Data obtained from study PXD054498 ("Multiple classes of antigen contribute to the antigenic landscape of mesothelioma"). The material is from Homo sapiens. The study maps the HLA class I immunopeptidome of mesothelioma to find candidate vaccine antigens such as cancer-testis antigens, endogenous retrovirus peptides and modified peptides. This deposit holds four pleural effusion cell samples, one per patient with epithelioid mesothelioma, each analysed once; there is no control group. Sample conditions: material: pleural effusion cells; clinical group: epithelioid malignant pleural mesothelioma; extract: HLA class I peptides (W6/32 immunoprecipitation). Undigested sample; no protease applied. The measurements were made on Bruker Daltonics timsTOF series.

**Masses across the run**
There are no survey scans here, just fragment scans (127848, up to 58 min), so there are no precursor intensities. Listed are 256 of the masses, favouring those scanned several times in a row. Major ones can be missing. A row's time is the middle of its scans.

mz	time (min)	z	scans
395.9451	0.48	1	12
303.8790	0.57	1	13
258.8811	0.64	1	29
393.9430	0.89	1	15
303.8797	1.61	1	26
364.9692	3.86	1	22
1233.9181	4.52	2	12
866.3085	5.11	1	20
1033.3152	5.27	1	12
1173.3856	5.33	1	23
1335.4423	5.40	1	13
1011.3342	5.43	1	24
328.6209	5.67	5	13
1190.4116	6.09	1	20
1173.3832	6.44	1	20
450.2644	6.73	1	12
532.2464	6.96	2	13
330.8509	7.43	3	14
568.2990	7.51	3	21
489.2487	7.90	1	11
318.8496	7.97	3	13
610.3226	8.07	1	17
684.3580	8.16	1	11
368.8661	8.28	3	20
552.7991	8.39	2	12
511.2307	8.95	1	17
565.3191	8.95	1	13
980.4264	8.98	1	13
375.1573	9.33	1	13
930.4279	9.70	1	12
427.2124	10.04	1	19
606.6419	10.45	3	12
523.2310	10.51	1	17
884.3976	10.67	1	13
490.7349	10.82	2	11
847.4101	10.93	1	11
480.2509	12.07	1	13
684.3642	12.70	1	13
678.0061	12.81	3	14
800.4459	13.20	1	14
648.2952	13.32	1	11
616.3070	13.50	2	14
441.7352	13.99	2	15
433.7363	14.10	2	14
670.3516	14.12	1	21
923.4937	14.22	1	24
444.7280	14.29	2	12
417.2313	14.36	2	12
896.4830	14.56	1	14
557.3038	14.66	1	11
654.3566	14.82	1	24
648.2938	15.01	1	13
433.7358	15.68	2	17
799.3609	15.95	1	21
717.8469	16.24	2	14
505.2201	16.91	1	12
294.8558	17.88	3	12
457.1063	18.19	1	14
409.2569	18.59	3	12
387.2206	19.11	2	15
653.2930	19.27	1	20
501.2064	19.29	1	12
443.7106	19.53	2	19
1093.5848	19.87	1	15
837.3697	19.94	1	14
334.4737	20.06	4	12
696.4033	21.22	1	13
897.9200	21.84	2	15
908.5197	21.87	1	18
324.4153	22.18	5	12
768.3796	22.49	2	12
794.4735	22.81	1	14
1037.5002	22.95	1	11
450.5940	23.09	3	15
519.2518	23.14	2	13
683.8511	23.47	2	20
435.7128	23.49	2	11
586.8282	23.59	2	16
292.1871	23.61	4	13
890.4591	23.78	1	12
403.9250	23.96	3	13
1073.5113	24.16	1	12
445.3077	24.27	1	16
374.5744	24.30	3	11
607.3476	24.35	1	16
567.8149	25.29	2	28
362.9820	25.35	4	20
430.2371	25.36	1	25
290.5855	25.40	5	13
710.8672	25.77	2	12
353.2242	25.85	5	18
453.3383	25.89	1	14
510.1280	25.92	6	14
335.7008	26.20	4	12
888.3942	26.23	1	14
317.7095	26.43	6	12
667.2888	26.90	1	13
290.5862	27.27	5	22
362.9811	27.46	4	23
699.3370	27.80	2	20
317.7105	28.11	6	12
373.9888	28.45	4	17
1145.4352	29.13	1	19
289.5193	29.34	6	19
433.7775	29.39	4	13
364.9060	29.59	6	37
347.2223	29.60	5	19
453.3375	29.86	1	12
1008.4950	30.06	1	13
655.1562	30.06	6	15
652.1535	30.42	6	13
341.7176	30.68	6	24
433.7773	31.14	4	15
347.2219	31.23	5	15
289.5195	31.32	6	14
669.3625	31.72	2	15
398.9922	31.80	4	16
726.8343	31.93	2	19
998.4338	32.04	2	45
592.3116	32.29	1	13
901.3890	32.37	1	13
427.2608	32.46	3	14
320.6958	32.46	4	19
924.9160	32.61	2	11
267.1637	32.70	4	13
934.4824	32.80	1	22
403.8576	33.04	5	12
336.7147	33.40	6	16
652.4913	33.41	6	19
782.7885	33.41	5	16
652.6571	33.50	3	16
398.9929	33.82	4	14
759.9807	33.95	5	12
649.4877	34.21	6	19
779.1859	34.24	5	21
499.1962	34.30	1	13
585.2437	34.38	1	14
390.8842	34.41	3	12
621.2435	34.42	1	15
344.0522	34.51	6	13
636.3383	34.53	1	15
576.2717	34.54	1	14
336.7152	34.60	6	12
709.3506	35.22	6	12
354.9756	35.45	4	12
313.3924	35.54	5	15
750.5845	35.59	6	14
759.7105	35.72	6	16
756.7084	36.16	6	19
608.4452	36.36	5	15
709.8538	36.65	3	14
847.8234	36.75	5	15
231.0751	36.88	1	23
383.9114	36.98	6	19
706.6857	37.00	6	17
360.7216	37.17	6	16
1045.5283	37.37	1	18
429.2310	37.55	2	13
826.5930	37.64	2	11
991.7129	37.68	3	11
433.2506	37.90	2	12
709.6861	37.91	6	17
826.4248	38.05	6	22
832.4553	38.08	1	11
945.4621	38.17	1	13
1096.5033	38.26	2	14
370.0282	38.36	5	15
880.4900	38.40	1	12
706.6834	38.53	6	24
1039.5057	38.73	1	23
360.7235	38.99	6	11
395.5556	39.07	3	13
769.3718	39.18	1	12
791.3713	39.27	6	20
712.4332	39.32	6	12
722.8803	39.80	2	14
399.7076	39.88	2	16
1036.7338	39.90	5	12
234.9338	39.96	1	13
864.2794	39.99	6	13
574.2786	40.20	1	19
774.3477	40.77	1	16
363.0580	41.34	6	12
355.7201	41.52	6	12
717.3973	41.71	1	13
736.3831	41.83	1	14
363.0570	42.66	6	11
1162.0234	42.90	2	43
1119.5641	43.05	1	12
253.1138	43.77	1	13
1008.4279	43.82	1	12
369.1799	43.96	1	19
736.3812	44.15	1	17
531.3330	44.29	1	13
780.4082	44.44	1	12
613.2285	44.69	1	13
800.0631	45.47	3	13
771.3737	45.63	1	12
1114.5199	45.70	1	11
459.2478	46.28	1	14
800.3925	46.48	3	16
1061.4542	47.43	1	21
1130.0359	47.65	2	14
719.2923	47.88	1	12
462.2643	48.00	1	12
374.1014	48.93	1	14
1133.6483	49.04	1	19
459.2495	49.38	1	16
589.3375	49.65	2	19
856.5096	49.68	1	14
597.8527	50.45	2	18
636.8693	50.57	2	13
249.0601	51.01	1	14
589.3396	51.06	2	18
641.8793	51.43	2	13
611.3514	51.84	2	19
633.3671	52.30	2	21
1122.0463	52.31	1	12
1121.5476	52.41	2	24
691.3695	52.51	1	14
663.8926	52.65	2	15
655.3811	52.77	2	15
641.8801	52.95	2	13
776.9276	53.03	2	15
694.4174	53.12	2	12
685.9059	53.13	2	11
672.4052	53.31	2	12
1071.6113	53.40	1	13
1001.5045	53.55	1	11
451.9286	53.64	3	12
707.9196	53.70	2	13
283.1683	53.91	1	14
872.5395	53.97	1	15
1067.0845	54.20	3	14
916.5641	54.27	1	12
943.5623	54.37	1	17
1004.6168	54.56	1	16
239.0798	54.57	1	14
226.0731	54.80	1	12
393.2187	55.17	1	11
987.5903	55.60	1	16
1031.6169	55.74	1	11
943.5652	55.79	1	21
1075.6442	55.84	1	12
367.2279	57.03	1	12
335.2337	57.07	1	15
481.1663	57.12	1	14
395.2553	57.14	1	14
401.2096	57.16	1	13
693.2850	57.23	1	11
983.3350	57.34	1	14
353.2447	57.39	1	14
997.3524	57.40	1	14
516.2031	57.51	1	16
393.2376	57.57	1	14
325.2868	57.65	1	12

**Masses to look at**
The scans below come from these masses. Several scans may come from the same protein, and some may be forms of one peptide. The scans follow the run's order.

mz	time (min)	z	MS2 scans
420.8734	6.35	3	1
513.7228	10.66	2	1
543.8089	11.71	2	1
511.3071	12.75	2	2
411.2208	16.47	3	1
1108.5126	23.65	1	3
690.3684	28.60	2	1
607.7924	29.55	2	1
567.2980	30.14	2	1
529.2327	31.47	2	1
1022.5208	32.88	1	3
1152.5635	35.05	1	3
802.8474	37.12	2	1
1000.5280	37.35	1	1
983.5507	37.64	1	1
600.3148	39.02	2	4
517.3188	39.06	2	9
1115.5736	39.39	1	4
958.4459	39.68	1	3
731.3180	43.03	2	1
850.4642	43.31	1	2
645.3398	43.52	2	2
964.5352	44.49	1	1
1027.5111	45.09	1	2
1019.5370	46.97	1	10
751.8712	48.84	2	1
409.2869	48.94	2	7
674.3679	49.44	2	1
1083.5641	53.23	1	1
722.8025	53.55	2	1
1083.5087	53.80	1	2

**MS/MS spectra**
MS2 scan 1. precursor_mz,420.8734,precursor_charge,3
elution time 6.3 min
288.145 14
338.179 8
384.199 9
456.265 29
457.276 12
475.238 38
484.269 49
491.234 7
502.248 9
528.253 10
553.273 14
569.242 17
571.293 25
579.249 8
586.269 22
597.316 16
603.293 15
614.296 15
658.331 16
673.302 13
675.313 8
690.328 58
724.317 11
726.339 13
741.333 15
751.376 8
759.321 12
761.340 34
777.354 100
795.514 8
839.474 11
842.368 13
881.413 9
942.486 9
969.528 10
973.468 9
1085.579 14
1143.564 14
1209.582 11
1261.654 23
Best match: RMPVSSQHRY, 99%
Source protein: RAF proto-oncogene serine/threonine-protein kinase (RAF1, P04049)
Explained peaks: 288.145 (b2), 338.179 (y2), 456.265 (a4), 457.276 (a4 isotope), 475.238 (y3), 484.269 (b4), 553.273 (b5-H2O), 571.293 (b5), 586.269 (y4-NH3), 603.293 (y4), 658.331 (b6), 673.302 (y5-NH3), 690.328 (y5), 777.354 (y6), 973.468 (y8)

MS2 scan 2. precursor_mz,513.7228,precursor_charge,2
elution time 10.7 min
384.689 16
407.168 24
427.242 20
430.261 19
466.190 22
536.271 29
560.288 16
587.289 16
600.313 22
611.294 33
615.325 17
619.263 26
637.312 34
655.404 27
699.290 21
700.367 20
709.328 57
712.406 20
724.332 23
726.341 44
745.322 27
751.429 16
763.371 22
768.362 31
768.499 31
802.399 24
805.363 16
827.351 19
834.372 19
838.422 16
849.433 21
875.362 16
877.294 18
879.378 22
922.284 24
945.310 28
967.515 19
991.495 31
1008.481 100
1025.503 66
Best match: EEMTKPEY, 99%
Source protein: Probable E3 ubiquitin-protein ligase HERC6 (HERC6, Q8IVU3)
Explained peaks: 384.689 (y6 2+), 536.271 (y4), 619.263 (b5), 637.312 (y5), 699.290 (b6-NH3), 768.362 (y6), 827.351 (b7-H2O), 879.378 (y7-H2O)

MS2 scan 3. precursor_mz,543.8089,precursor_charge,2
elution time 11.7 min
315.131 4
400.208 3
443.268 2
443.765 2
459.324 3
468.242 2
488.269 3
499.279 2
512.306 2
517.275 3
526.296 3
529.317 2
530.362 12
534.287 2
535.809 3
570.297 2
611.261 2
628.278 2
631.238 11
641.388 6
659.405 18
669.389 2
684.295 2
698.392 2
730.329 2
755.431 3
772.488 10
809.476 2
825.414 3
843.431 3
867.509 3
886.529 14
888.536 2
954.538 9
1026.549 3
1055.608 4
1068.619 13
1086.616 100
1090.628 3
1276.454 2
Best match: AENLEAAKKL, 99%
Source protein: Catenin delta-1 (CTNND1, O60716)
Explained peaks: 315.131 (b3), 443.765 (y8 2+), 459.324 (y4), 499.279 (y9-H2O 2+), 530.362 (y5), 611.261 (b6-NH3), 628.278 (b6), 641.388 (y6-H2O), 659.405 (y6), 772.488 (y7), 886.529 (y8), 1086.616 (p)

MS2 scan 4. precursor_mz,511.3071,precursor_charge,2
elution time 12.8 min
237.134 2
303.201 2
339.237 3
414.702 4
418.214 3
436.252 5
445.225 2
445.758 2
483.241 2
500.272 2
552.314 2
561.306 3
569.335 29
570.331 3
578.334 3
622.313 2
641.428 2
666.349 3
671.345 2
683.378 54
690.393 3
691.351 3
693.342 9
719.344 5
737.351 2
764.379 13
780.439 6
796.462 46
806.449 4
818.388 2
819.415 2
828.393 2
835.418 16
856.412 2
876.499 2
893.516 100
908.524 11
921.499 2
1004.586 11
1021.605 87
Best match: KPINPRPSL, 99%
Source protein: Proteoglycan 4 (PRG4, Q92954)
Explained peaks: 339.237 (b3), 436.252 (b4-NH3), 445.758 (b8 2+), 552.314 (y5-NH3), 569.335 (y5), 570.331 (y5 isotope), 578.334 (int(PINPR)), 666.349 (y6-NH3), 683.378 (y6), 796.462 (y7), 893.516 (y8), 1021.605 (p)

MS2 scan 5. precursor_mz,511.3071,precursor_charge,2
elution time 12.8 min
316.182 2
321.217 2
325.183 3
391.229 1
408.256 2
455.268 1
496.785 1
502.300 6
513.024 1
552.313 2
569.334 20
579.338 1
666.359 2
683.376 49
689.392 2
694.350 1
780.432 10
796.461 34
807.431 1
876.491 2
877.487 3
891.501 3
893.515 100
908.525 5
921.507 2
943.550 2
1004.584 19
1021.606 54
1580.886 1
Same precursor as scan 4 and at about the same time. Recurring here: scan 4's y5, y6, y7 and y8.
Best match: KPINPRPSL, 99%
Source protein: Proteoglycan 4 (PRG4, Q92954)
Explained peaks: 316.182 (y3), 325.183 (int(PIN)), 502.300 (p-H2O 2+), 552.313 (y5-NH3), 569.334 (y5), 666.359 (y6-NH3), 683.376 (y6), 689.392 (b6-NH3), 796.461 (y7), 876.491 (y8-NH3), 893.515 (y8), 1021.606 (p)

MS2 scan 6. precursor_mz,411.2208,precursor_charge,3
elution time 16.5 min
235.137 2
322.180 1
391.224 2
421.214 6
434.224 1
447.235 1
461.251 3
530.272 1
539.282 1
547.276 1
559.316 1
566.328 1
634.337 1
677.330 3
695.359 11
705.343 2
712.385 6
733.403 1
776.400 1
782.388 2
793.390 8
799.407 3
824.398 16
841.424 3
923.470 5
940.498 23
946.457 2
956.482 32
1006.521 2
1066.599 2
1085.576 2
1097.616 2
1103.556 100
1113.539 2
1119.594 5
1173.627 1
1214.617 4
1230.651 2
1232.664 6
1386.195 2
Best match: KYVESFRRF, 99%
Source protein: Histamine N-methyltransferase (HNMT, P50135)
Explained peaks: 322.180 (y2), 391.224 (b3), 421.214 (y6 2+), 447.235 (b7-NH3 2+), 461.251 (y3-NH3), 695.359 (y5-NH3), 712.385 (y5), 824.398 (y6-NH3), 841.424 (y6), 923.470 (y7-NH3), 940.498 (y7), 1066.599 (b8), 1085.576 (y8-H2O), 1103.556 (y8)

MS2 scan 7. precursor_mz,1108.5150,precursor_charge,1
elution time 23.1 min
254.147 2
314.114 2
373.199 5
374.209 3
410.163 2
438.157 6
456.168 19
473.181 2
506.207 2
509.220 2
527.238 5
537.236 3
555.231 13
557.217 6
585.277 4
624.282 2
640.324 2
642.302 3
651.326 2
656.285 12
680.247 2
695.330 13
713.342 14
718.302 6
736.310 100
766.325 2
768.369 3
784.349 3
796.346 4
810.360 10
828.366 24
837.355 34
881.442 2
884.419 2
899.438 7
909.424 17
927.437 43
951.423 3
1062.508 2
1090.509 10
Best match: GTITPDGADVY, 99%
Source protein: Ubiquitin carboxyl-terminal hydrolase 5 (USP5, P45974) (or a close relative)
Explained peaks: 373.199 (b4), 374.209 (b4 isotope), 456.168 (int(PDGAD)), 555.231 (int(PDGADV)), 585.277 (b6), 642.302 (b7), 695.330 (b8-H2O), 713.342 (b8), 718.302 (y7-H2O), 736.310 (y7), 810.360 (b9-H2O), 828.366 (b9), 837.355 (y8), 899.438 (a10), 909.424 (b10-H2O), 927.437 (b10), 1090.509 (p-H2O)

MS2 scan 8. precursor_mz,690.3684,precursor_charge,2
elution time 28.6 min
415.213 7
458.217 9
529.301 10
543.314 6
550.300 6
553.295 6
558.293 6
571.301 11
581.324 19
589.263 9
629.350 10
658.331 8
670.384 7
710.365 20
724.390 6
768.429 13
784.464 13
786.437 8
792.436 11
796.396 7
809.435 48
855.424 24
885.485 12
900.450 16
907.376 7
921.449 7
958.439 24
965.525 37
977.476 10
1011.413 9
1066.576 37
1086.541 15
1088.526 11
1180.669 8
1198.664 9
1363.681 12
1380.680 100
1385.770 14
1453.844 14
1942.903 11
Best match: AEITGVVETAKVY, 99%
Source protein: RNA polymerase-associated protein RTF1 homolog (RTF1, Q92541)
Explained peaks: 415.213 (b4), 543.314 (a6), 550.300 (b11 2+), 553.295 (b6-H2O), 571.301 (b6), 581.324 (y5), 670.384 (b7), 710.365 (y6), 809.435 (y7), 900.450 (b9), 965.525 (y9), 1066.576 (y10), 1180.669 (b12-H2O), 1198.664 (b12)

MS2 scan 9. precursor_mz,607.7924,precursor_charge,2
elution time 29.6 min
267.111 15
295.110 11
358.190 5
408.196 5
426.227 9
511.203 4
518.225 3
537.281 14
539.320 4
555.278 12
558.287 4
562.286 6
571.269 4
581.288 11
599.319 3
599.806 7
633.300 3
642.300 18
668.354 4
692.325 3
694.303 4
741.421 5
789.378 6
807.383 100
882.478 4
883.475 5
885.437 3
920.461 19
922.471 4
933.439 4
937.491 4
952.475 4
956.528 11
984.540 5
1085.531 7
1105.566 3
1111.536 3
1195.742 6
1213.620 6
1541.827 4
Best match: MYLPEAKESF, 90%
Source protein: Cleavage and polyadenylation specificity factor subunit 1 (CPSF1, Q10570)
Explained peaks: 267.111 (a2), 295.110 (b2), 408.196 (b3), 426.227 (int(PEAK)), 555.278 (int(PEAKE)), 581.288 (y5), 642.300 (int(PEAKES)), 692.325 (y6-H2O), 789.378 (y7-H2O), 807.383 (y7), 920.461 (y8)

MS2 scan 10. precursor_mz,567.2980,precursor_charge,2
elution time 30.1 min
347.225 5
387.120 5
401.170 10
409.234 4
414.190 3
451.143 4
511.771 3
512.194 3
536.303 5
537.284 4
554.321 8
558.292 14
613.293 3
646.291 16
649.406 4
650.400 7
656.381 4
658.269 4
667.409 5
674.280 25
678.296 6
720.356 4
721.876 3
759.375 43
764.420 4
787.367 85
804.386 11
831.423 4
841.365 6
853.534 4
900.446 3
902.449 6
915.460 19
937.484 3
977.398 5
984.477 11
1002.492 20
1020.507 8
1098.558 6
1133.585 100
Best match: REDSWLKSL, 99%
Source protein: Protein NipSnap homolog 2 (NIPSNAP2, O75323)
Explained peaks: 347.225 (y3), 401.170 (b3), 558.292 (p-H2O 2+), 646.291 (a5), 674.280 (b5), 759.375 (a6), 787.367 (b6), 831.423 (y7-NH3), 915.460 (b7), 984.477 (b8-H2O), 1002.492 (b8), 1133.585 (p)

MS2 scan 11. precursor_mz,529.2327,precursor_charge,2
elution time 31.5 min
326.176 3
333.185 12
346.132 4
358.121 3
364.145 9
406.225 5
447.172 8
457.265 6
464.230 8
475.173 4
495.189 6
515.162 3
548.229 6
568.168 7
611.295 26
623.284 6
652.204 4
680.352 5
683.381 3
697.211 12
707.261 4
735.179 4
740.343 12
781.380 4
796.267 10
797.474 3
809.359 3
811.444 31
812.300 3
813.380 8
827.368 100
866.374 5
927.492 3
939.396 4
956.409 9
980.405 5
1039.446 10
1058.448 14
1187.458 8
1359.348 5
Best match: TESEFMKW, 99%
Source protein: RNA polymerase-associated protein RTF1 homolog (RTF1, Q92541)
Explained peaks: 333.185 (y2), 346.132 (int(SEF-H2O)), 364.145 (int(SEF)), 447.172 (b4), 464.230 (y3), 495.189 (int(SEFM)), 611.295 (y4), 707.261 (b6-H2O), 740.343 (y5), 809.359 (y6-H2O), 827.368 (y6), 939.396 (y7-NH3), 956.409 (y7)

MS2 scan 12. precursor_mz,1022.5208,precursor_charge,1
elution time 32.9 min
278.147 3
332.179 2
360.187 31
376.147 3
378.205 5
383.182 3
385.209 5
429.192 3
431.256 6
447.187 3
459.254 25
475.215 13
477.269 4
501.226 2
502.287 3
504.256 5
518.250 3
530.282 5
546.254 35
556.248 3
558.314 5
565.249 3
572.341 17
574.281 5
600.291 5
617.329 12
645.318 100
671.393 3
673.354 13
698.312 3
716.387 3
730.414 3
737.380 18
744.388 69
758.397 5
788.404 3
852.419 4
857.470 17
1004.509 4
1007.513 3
Best match: VADPYVVIM[Oxidation], 99%
Source protein: Cleavage and polyadenylation specificity factor subunit 1 (CPSF1, Q10570)
Explained peaks: 360.187 (y3-H2O), 376.147 (int(DPY)), 378.205 (y3), 383.182 (b4), 447.187 (int(ADPY)), 459.254 (y4-H2O), 475.215 (int(DPYV)), 477.269 (y4), 518.250 (a5), 546.254 (b5), 572.341 (int(PYVVI)), 617.329 (a6), 645.318 (b6), 716.387 (a7), 737.380 (y6), 744.388 (b7), 788.404 (y7-CH4SO), 852.419 (y7), 857.470 (b8), 1004.509 (p-H2O)

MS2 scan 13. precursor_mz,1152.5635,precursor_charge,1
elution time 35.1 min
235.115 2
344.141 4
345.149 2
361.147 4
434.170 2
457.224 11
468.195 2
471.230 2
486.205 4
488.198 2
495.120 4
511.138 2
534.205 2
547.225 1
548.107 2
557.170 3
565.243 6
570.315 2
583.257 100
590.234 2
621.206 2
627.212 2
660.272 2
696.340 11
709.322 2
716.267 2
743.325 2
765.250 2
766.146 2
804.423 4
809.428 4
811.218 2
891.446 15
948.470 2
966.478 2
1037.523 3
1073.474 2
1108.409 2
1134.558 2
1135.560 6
Best match: DEVIIPHSGW, 99%
Source protein: Catenin delta-1 (CTNND1, O60716)
Explained peaks: 235.115 (int(PH)), 344.141 (b3), 345.149 (b3 isotope), 457.224 (b4), 468.195 (y4-H2O), 486.205 (y4), 565.243 (y5-H2O), 570.315 (b5), 583.257 (y5), 696.340 (y6), 804.423 (b7), 809.428 (y7), 891.446 (b8), 948.470 (b9), 1037.523 (y9), 1134.558 (p-H2O)

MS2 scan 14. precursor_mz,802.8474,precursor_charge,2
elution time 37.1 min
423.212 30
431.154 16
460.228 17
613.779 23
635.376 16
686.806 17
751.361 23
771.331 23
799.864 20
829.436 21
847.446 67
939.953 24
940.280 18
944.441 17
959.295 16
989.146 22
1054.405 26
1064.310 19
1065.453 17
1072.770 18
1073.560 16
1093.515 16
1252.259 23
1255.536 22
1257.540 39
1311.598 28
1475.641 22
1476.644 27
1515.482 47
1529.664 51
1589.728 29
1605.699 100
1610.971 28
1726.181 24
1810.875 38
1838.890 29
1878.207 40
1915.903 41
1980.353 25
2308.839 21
Best match: no peptide assigned

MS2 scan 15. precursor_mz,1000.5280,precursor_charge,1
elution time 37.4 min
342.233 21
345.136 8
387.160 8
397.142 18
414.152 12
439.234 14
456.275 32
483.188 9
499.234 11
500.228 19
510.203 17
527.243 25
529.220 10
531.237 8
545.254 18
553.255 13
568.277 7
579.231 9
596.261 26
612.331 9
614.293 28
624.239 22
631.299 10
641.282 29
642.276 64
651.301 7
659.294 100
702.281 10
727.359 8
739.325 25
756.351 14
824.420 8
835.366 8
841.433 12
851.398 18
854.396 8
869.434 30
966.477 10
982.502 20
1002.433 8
Best match: QESSLNPLI, 99%
Source protein: Probable E3 ubiquitin-protein ligase HERC6 (HERC6, Q8IVU3)
Explained peaks: 342.233 (y3), 345.136 (b3), 414.152 (b4-H2O), 456.275 (y4), 527.243 (b5-H2O), 545.254 (b5), 631.299 (a6), 641.282 (b6-H2O), 642.276 (b6-NH3), 659.294 (b6), 739.325 (b7-NH3), 756.351 (b7), 841.433 (a8), 851.398 (b8-H2O), 869.434 (b8), 982.502 (p-H2O)

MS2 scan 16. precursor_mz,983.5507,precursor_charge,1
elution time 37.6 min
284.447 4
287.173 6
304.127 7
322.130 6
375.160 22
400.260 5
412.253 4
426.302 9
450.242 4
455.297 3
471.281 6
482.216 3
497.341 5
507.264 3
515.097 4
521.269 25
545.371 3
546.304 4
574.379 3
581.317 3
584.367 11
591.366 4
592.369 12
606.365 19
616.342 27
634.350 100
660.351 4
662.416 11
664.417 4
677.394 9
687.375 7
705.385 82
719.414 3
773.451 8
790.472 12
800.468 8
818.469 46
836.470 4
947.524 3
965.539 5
Best match: AYSAKIALF, 99%
Source protein: Dihydropyrimidine dehydrogenase [NADP(+)] (DPYD, Q12882)
Explained peaks: 287.173 (int(SAK)), 375.160 (b4-H2O), 426.302 (int(KIAL)), 521.269 (b5), 616.342 (b6-H2O), 634.350 (b6), 662.416 (y6), 677.394 (a7), 687.375 (b7-H2O), 705.385 (b7), 790.472 (a8), 800.468 (b8-H2O), 818.469 (b8), 965.539 (p-H2O)

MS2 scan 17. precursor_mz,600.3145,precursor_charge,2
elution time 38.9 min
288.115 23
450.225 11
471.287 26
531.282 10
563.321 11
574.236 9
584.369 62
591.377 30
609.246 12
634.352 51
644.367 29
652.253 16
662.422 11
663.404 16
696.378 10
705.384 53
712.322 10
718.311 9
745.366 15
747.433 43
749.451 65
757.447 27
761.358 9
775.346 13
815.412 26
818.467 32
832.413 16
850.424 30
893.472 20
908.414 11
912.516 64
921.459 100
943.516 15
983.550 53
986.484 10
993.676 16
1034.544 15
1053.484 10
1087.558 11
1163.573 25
Relative to scan 16, this peptide measures about 216.07 Da heavier. Recurring here: that scan's y6. Shifted by that mass: that scan's b6 to 850.424 (b8 here), b7 to 921.459 (b9 here), b8 to 1034.544 (b10 here).
Best match: SEAYSAKIALF, 99%
Source protein: Dihydropyrimidine dehydrogenase [NADP(+)] (DPYD, Q12882)
Explained peaks: 288.115 (b3), 450.225 (int(YSAK)), 591.377 (y5), 609.246 (b6), 662.422 (y6), 749.451 (y7), 832.413 (b8-H2O), 850.424 (b8), 893.472 (a9), 912.516 (y8), 921.459 (b9), 983.550 (y9), 1034.544 (b10)
Likely interfering peptide: EEWLLRENI, charge 2, m/z 601.31; its peaks: 531.282 (y4), 644.367 (y5), 757.447 (y6), 943.516 (y7)

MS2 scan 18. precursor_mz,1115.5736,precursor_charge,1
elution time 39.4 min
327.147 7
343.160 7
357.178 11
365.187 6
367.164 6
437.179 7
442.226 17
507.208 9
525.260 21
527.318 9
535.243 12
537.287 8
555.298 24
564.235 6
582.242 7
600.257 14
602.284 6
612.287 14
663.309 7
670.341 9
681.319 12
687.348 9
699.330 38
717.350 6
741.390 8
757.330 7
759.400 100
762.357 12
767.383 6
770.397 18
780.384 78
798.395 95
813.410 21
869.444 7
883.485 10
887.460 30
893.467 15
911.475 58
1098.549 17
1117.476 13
Best match: VEQPTGSVLW, 99%
Source protein: RAF proto-oncogene serine/threonine-protein kinase (RAF1, P04049)
Explained peaks: 343.160 (int(PTGS)), 357.178 (b3), 442.226 (int(PTGSV)), 612.287 (b6), 681.319 (b7-H2O), 699.330 (b7), 741.390 (y7-H2O), 759.400 (y7), 770.397 (a8), 780.384 (b8-H2O), 798.395 (b8), 869.444 (y8-H2O), 883.485 (a9), 887.460 (y8), 893.467 (b9-H2O), 911.475 (b9), 1098.549 (p-NH3)

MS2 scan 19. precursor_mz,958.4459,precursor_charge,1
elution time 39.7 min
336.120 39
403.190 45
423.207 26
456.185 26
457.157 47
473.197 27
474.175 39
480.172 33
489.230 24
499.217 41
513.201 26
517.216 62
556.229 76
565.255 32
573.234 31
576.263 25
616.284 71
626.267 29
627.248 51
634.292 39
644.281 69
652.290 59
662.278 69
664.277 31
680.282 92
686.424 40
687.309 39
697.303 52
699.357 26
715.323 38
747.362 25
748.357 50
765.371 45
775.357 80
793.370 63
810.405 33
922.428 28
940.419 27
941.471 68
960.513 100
Best match: LYGDSGSLF, 90%
Source protein: Cleavage and polyadenylation specificity factor subunit 1 (CPSF1, Q10570)
Explained peaks: 336.120 (int(YGD)), 423.207 (y4), 652.290 (a7), 662.278 (b7-H2O), 664.277 (y7-H2O), 680.282 (b7), 765.371 (a8), 775.357 (b8-H2O), 793.370 (b8), 940.419 (p-H2O)

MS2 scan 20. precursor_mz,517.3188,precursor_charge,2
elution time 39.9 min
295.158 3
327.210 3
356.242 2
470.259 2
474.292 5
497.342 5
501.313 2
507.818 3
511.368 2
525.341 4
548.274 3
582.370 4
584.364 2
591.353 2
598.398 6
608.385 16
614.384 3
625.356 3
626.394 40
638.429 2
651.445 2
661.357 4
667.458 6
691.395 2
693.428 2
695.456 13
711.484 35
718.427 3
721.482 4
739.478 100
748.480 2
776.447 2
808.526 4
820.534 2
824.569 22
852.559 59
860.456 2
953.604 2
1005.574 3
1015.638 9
Best match: AVRVVTLLY, 99%
Source protein: Nucleotide exchange factor SIL1 (SIL1, Q9H173)
Explained peaks: 295.158 (y2), 327.210 (b3), 525.341 (b5), 598.398 (a6), 608.385 (b6-H2O), 626.394 (b6), 711.484 (a7), 739.478 (b7), 824.569 (a8), 852.559 (b8)

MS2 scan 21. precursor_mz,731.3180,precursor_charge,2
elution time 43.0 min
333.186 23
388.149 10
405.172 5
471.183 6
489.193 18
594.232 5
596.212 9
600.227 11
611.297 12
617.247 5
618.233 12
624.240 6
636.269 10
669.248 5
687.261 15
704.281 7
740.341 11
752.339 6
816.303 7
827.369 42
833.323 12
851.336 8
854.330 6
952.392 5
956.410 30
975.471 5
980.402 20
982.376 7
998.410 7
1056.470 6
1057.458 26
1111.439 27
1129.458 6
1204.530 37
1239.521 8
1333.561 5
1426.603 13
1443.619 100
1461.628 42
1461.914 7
Relative to scan 11, the neutral mass is about 404.17 Da heavier. Recurring here: that scan's y2, y4, y5, y6 and y7. Moved by the same mass: that scan's b4 to 851.336 (b7 here).
Best match: QEFTESEFMKW, 99%
Source protein: RNA polymerase-associated protein RTF1 homolog (RTF1, Q92541)
Explained peaks: 333.186 (y2), 388.149 (b3-NH3), 405.172 (b3), 489.193 (b4-NH3), 611.297 (y4), 617.247 (b5-H2O), 618.233 (b5-NH3), 704.281 (b6-H2O), 740.341 (y5), 827.369 (y6), 833.323 (b7-H2O), 851.336 (b7), 956.410 (y7), 980.402 (b8-H2O), 998.410 (b8), 1057.458 (y8), 1111.439 (b9-H2O), 1129.458 (b9), 1204.530 (y9), 1239.521 (b10-H2O), 1333.561 (y10), 1461.628 (p)

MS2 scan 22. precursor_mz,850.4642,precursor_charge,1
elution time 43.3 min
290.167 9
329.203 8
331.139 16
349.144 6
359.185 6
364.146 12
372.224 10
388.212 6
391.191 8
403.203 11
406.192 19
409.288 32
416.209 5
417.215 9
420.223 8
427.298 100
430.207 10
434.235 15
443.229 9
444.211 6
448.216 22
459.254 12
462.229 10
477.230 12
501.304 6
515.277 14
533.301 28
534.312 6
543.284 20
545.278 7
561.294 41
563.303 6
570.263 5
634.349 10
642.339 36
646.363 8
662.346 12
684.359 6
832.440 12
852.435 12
Best match: GFVSGITGI, 95%
Source protein: Intermembrane lipid transfer protein VPS13A (VPS13A, Q96RL7)
Explained peaks: 290.167 (y3), 359.185 (int(SGIT)), 391.191 (b4), 420.223 (a5), 430.207 (b5-H2O), 448.216 (b5), 533.301 (a6), 534.312 (a6 isotope), 543.284 (b6-H2O), 561.294 (b6), 634.349 (a7), 646.363 (y7), 662.346 (b7), 832.440 (p-H2O)

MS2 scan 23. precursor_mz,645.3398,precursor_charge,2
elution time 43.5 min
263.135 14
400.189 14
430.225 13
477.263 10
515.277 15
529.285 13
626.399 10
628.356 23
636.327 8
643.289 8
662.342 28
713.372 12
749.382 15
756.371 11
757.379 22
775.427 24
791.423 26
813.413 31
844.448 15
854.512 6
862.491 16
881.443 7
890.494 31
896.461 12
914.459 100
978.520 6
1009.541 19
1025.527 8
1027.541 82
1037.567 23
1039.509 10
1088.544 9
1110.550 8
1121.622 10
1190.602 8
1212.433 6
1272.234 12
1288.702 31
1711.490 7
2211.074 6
Best match: VYITGKEVFSF, 99%
Source protein: Intermembrane lipid transfer protein VPS13A (VPS13A, Q96RL7)
Explained peaks: 263.135 (b2), 400.189 (y3), 477.263 (b4), 636.327 (p-H2O 2+), 756.371 (y6), 791.423 (b7), 813.413 (y7), 862.491 (a8), 890.494 (b8), 896.461 (y8-H2O), 914.459 (y8), 1009.541 (y9-H2O), 1027.541 (y9), 1037.567 (b9), 1190.602 (y10)

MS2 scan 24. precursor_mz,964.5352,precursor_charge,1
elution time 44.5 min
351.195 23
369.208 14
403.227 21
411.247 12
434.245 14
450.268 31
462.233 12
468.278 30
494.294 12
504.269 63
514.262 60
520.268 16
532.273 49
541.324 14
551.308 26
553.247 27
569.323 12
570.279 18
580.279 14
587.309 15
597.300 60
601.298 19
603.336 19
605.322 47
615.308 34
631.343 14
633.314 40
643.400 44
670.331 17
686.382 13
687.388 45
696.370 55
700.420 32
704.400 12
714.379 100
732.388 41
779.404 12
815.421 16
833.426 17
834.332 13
Best match: TYGPITVTI, 95%
Source protein: Cathepsin W (CTSW, P56202)
Explained peaks: 369.208 (int(GPIT)), 514.262 (b5-H2O), 532.273 (b5), 605.322 (a6), 615.308 (b6-H2O), 633.314 (b6), 643.400 (y6), 700.420 (y7), 704.400 (a7), 714.379 (b7-H2O), 732.388 (b7), 815.421 (b8-H2O), 833.426 (b8)

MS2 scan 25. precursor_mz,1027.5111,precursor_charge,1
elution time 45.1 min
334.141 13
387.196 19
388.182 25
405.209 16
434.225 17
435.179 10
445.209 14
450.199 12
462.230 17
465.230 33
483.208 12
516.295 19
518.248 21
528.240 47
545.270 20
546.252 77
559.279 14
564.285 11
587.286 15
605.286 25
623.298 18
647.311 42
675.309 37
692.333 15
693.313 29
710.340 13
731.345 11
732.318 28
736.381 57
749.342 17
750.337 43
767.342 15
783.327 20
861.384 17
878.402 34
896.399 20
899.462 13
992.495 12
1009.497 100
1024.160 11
Best match: QYLGTFGEL, 99%
Source protein: Dihydropyrimidine dehydrogenase [NADP(+)] (DPYD, Q12882)
Explained peaks: 334.141 (int(FGE)), 405.209 (b3), 435.179 (int(TFGE)), 462.230 (b4), 465.230 (y4), 545.270 (b5-H2O), 546.252 (b5-NH3), 605.286 (y6-H2O), 623.298 (y6), 692.333 (b6-H2O), 693.313 (b6-NH3), 710.340 (b6), 736.381 (y7), 750.337 (b7-NH3), 878.402 (b8-H2O), 896.399 (b8), 1009.497 (p-H2O)

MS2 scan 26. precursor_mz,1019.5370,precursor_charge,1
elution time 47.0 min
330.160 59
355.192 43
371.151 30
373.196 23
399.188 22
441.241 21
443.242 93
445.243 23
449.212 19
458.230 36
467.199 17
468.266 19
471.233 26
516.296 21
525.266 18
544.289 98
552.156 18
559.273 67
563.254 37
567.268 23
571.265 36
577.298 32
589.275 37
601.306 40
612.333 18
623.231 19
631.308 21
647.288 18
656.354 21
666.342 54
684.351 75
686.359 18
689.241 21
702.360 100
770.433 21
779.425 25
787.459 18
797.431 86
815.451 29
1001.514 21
Best match: TEVITGTLW, 99%
Source protein: Catenin delta-1 (CTNND1, O60716)
Explained peaks: 330.160 (b3), 373.196 (int(ITGT)), 443.242 (b4), 458.230 (y4-H2O), 516.296 (a5), 544.289 (b5), 559.273 (y5-H2O), 577.298 (y5), 601.306 (b6), 684.351 (b7-H2O), 702.360 (b7), 797.431 (b8-H2O), 815.451 (b8), 1001.514 (p-H2O)

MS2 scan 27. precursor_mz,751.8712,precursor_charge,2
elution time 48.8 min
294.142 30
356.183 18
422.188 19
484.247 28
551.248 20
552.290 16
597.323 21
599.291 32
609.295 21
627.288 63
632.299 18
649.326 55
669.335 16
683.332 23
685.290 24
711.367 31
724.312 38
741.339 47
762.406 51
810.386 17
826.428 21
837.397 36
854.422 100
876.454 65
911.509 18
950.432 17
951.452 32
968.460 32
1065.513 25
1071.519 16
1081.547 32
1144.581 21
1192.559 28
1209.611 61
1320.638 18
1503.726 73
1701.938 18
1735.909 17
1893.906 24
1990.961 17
Best match: TEEGPINIGGLQQF, 90%
Source protein: Dihydropyrimidine dehydrogenase [NADP(+)] (DPYD, Q12882)
Explained peaks: 294.142 (y2), 599.291 (a6), 609.295 (b6-H2O), 627.288 (b6), 632.299 (y6-NH3), 649.326 (y6), 724.312 (b7-NH3), 741.339 (b7), 762.406 (y7), 826.428 (a8), 837.397 (b8-NH3), 854.422 (b8), 876.454 (y8), 951.452 (b10-NH3), 968.460 (b10), 1081.547 (b11), 1192.559 (b12-NH3), 1209.611 (b12), 1320.638 (b13-NH3)

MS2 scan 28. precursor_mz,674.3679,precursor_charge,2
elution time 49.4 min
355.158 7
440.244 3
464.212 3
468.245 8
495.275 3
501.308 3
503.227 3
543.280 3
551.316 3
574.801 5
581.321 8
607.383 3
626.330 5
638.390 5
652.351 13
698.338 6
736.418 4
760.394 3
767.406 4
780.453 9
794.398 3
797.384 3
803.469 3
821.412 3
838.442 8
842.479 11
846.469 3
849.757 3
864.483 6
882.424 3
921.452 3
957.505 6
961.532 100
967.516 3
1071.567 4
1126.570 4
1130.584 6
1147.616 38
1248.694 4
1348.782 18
Best match: SIWPQEILAKY, 99%
Source protein: Small G protein signaling modulator 3 (SGSM3, Q96HU1)
Explained peaks: 355.158 (int(PQE)), 468.245 (int(PQEI)), 581.321 (int(PQEIL)), 607.383 (y5), 736.418 (y6), 846.469 (y7-H2O), 864.483 (y7), 961.532 (y8), 967.516 (b8), 1130.584 (y9-NH3), 1147.616 (y9)

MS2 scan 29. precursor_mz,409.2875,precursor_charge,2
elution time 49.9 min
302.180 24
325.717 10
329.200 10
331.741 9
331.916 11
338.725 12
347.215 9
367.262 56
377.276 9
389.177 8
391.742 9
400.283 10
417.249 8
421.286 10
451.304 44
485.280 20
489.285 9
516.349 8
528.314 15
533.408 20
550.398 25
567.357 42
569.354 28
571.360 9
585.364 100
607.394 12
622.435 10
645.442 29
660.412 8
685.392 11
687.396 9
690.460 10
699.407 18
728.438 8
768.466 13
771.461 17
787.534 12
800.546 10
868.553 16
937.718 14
Best match: unassigned

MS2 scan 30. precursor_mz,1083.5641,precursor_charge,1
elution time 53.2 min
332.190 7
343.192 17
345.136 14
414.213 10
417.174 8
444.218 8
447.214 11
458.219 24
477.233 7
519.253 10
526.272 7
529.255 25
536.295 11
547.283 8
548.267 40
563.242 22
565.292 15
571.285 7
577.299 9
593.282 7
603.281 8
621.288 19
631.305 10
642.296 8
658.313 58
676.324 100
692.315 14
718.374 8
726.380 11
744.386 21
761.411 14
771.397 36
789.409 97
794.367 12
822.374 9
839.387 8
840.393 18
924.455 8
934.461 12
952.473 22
Best match: AFIDTQLYI, 99%
Source protein: Cleavage and polyadenylation specificity factor subunit 1 (CPSF1, Q10570)
Explained peaks: 332.190 (b3), 343.192 (int(TQL)), 345.136 (int(DTQ)), 447.214 (b4), 458.219 (int(IDTQ)), 477.233 (int(FIDT)), 536.295 (y4), 548.267 (b5), 658.313 (b6-H2O), 676.324 (b6), 761.411 (a7), 771.397 (b7-H2O), 789.409 (b7), 934.461 (b8-H2O), 952.473 (b8)

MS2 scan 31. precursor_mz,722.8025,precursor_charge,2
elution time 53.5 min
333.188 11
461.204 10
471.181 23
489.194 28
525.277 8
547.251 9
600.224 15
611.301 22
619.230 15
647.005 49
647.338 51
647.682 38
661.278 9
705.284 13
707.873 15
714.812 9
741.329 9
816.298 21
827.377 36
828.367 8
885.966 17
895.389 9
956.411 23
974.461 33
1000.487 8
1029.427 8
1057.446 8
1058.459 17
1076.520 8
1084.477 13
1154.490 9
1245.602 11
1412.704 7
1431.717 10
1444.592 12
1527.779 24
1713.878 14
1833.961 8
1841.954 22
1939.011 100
Compared with scan 21, the neutral mass is about 17.03 Da lighter. Shared peaks include that scan's y2, y4, y6, y7 and y8.
Best match: [Gln->pyro-Glu]-QEFTESEFMKW, 99%
Source protein: RNA polymerase-associated protein RTF1 homolog (RTF1, Q92541)
Explained peaks: 333.188 (y2), 461.204 (a4), 471.181 (b4-H2O), 489.194 (b4), 600.224 (b5-H2O), 611.301 (y4), 705.284 (b6), 816.298 (b7-H2O), 827.377 (y6), 828.367 (y6 isotope), 956.411 (y7), 1057.446 (y8), 1444.592 (p)

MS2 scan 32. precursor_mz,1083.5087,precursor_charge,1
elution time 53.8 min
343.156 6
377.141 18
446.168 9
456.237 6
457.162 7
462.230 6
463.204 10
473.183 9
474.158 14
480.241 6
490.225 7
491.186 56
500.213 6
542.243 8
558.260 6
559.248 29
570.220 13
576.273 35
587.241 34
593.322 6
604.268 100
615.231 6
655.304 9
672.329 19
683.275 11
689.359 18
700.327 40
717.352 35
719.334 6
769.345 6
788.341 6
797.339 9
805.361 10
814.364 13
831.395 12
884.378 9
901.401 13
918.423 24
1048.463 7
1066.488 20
Best match: NFDNILNSF, 99%
Source protein: Two pore channel protein 1 (TPCN1, Q9ULQ1)
Explained peaks: 343.156 (int(DNI)), 377.141 (b3), 456.237 (int(DNIL)), 462.230 (y4-H2O), 474.158 (b4-NH3), 480.241 (y4), 490.225 (int(FDNI)), 491.186 (b4), 576.273 (a5), 587.241 (b5-NH3), 593.322 (y5), 604.268 (b5), 689.359 (y6-H2O), 700.327 (b6-NH3), 717.352 (b6), 805.361 (y7-NH3), 814.364 (b7-NH3), 831.395 (b7), 901.401 (b8-NH3), 918.423 (b8), 1066.488 (p-NH3)

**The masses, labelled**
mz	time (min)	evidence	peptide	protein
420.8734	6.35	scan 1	RMPVSSQHRY	RAF1
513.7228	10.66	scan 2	EEMTKPEY	HERC6
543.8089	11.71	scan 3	AENLEAAKKL	CTNND1
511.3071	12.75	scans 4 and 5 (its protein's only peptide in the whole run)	KPINPRPSL	PRG4 (rests on one peptide)
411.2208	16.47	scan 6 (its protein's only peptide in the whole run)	KYVESFRRF	HNMT (rests on one peptide)
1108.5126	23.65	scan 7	GTITPDGADVY	USP5 (or a close relative)
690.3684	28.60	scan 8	AEITGVVETAKVY	RTF1
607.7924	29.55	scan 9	MYLPEAKESF	CPSF1
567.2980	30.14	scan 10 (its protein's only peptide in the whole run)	REDSWLKSL	NIPSNAP2 (rests on one peptide)
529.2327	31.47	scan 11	TESEFMKW	RTF1
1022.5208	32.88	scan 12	VADPYVVIM[Oxidation]	CPSF1
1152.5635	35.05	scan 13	DEVIIPHSGW	CTNND1
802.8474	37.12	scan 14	unknown	-
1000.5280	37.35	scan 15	QESSLNPLI	HERC6
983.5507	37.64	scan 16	AYSAKIALF	DPYD
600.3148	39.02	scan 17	SEAYSAKIALF	DPYD
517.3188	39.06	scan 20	AVRVVTLLY	SIL1
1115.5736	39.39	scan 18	VEQPTGSVLW	RAF1
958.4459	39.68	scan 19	LYGDSGSLF	CPSF1
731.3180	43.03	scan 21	QEFTESEFMKW	RTF1
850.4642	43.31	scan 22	GFVSGITGI	VPS13A
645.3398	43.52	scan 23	VYITGKEVFSF	VPS13A
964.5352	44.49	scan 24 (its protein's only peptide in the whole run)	TYGPITVTI	CTSW (rests on one peptide)
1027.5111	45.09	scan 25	QYLGTFGEL	DPYD
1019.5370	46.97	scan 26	TEVITGTLW	CTNND1
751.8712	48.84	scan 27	TEEGPINIGGLQQF	DPYD
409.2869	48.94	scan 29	unknown	-
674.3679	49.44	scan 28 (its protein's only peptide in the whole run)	SIWPQEILAKY	SGSM3 (rests on one peptide)
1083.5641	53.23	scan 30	AFIDTQLYI	CPSF1
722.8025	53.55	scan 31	[Gln->pyro-Glu]-QEFTESEFMKW	RTF1
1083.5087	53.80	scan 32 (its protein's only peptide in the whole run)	NFDNILNSF	TPCN1 (rests on one peptide)

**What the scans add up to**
- Scans 1 and 18: 2 peptides of RAF proto-oncogene serine/threonine-protein kinase (RAF1, P04049). These scans cover residues 223-232 and 502-511 of its 648 residues.
- Scans 2 and 15: 2 peptides of Probable E3 ubiquitin-protein ligase HERC6 (HERC6, Q8IVU3). These scans cover residues 527-535 and 726-733 of its 1022 residues.
- Scans 3, 13 and 26: 3 peptides of Catenin delta-1 (CTNND1, O60716). These scans cover residues 469-477, 499-508 and 787-796 of its 968 residues.
- Scans 8, 11, 21 and 31: 3 peptides of RNA polymerase-associated protein RTF1 homolog (RTF1, Q92541). These scans cover residues 403-415 and 445-455 of its 710 residues.
- Scans 9, 12, 19 and 30: 4 peptides of Cleavage and polyadenylation specificity factor subunit 1 (CPSF1, Q10570). These scans cover residues 651-659, 747-755, 1204-1212 and 1282-1291 of its 1443 residues.
- Scans 16, 17, 25 and 27: 4 peptides of Dihydropyrimidine dehydrogenase [NADP(+)] (DPYD, Q12882). These scans cover residues 145-158, 183-193 and 930-938 of its 1025 residues.
- Scans 22 and 23: 2 peptides of Intermembrane lipid transfer protein VPS13A (VPS13A, Q96RL7). These scans cover residues 1115-1125 and 2970-2978 of its 3174 residues.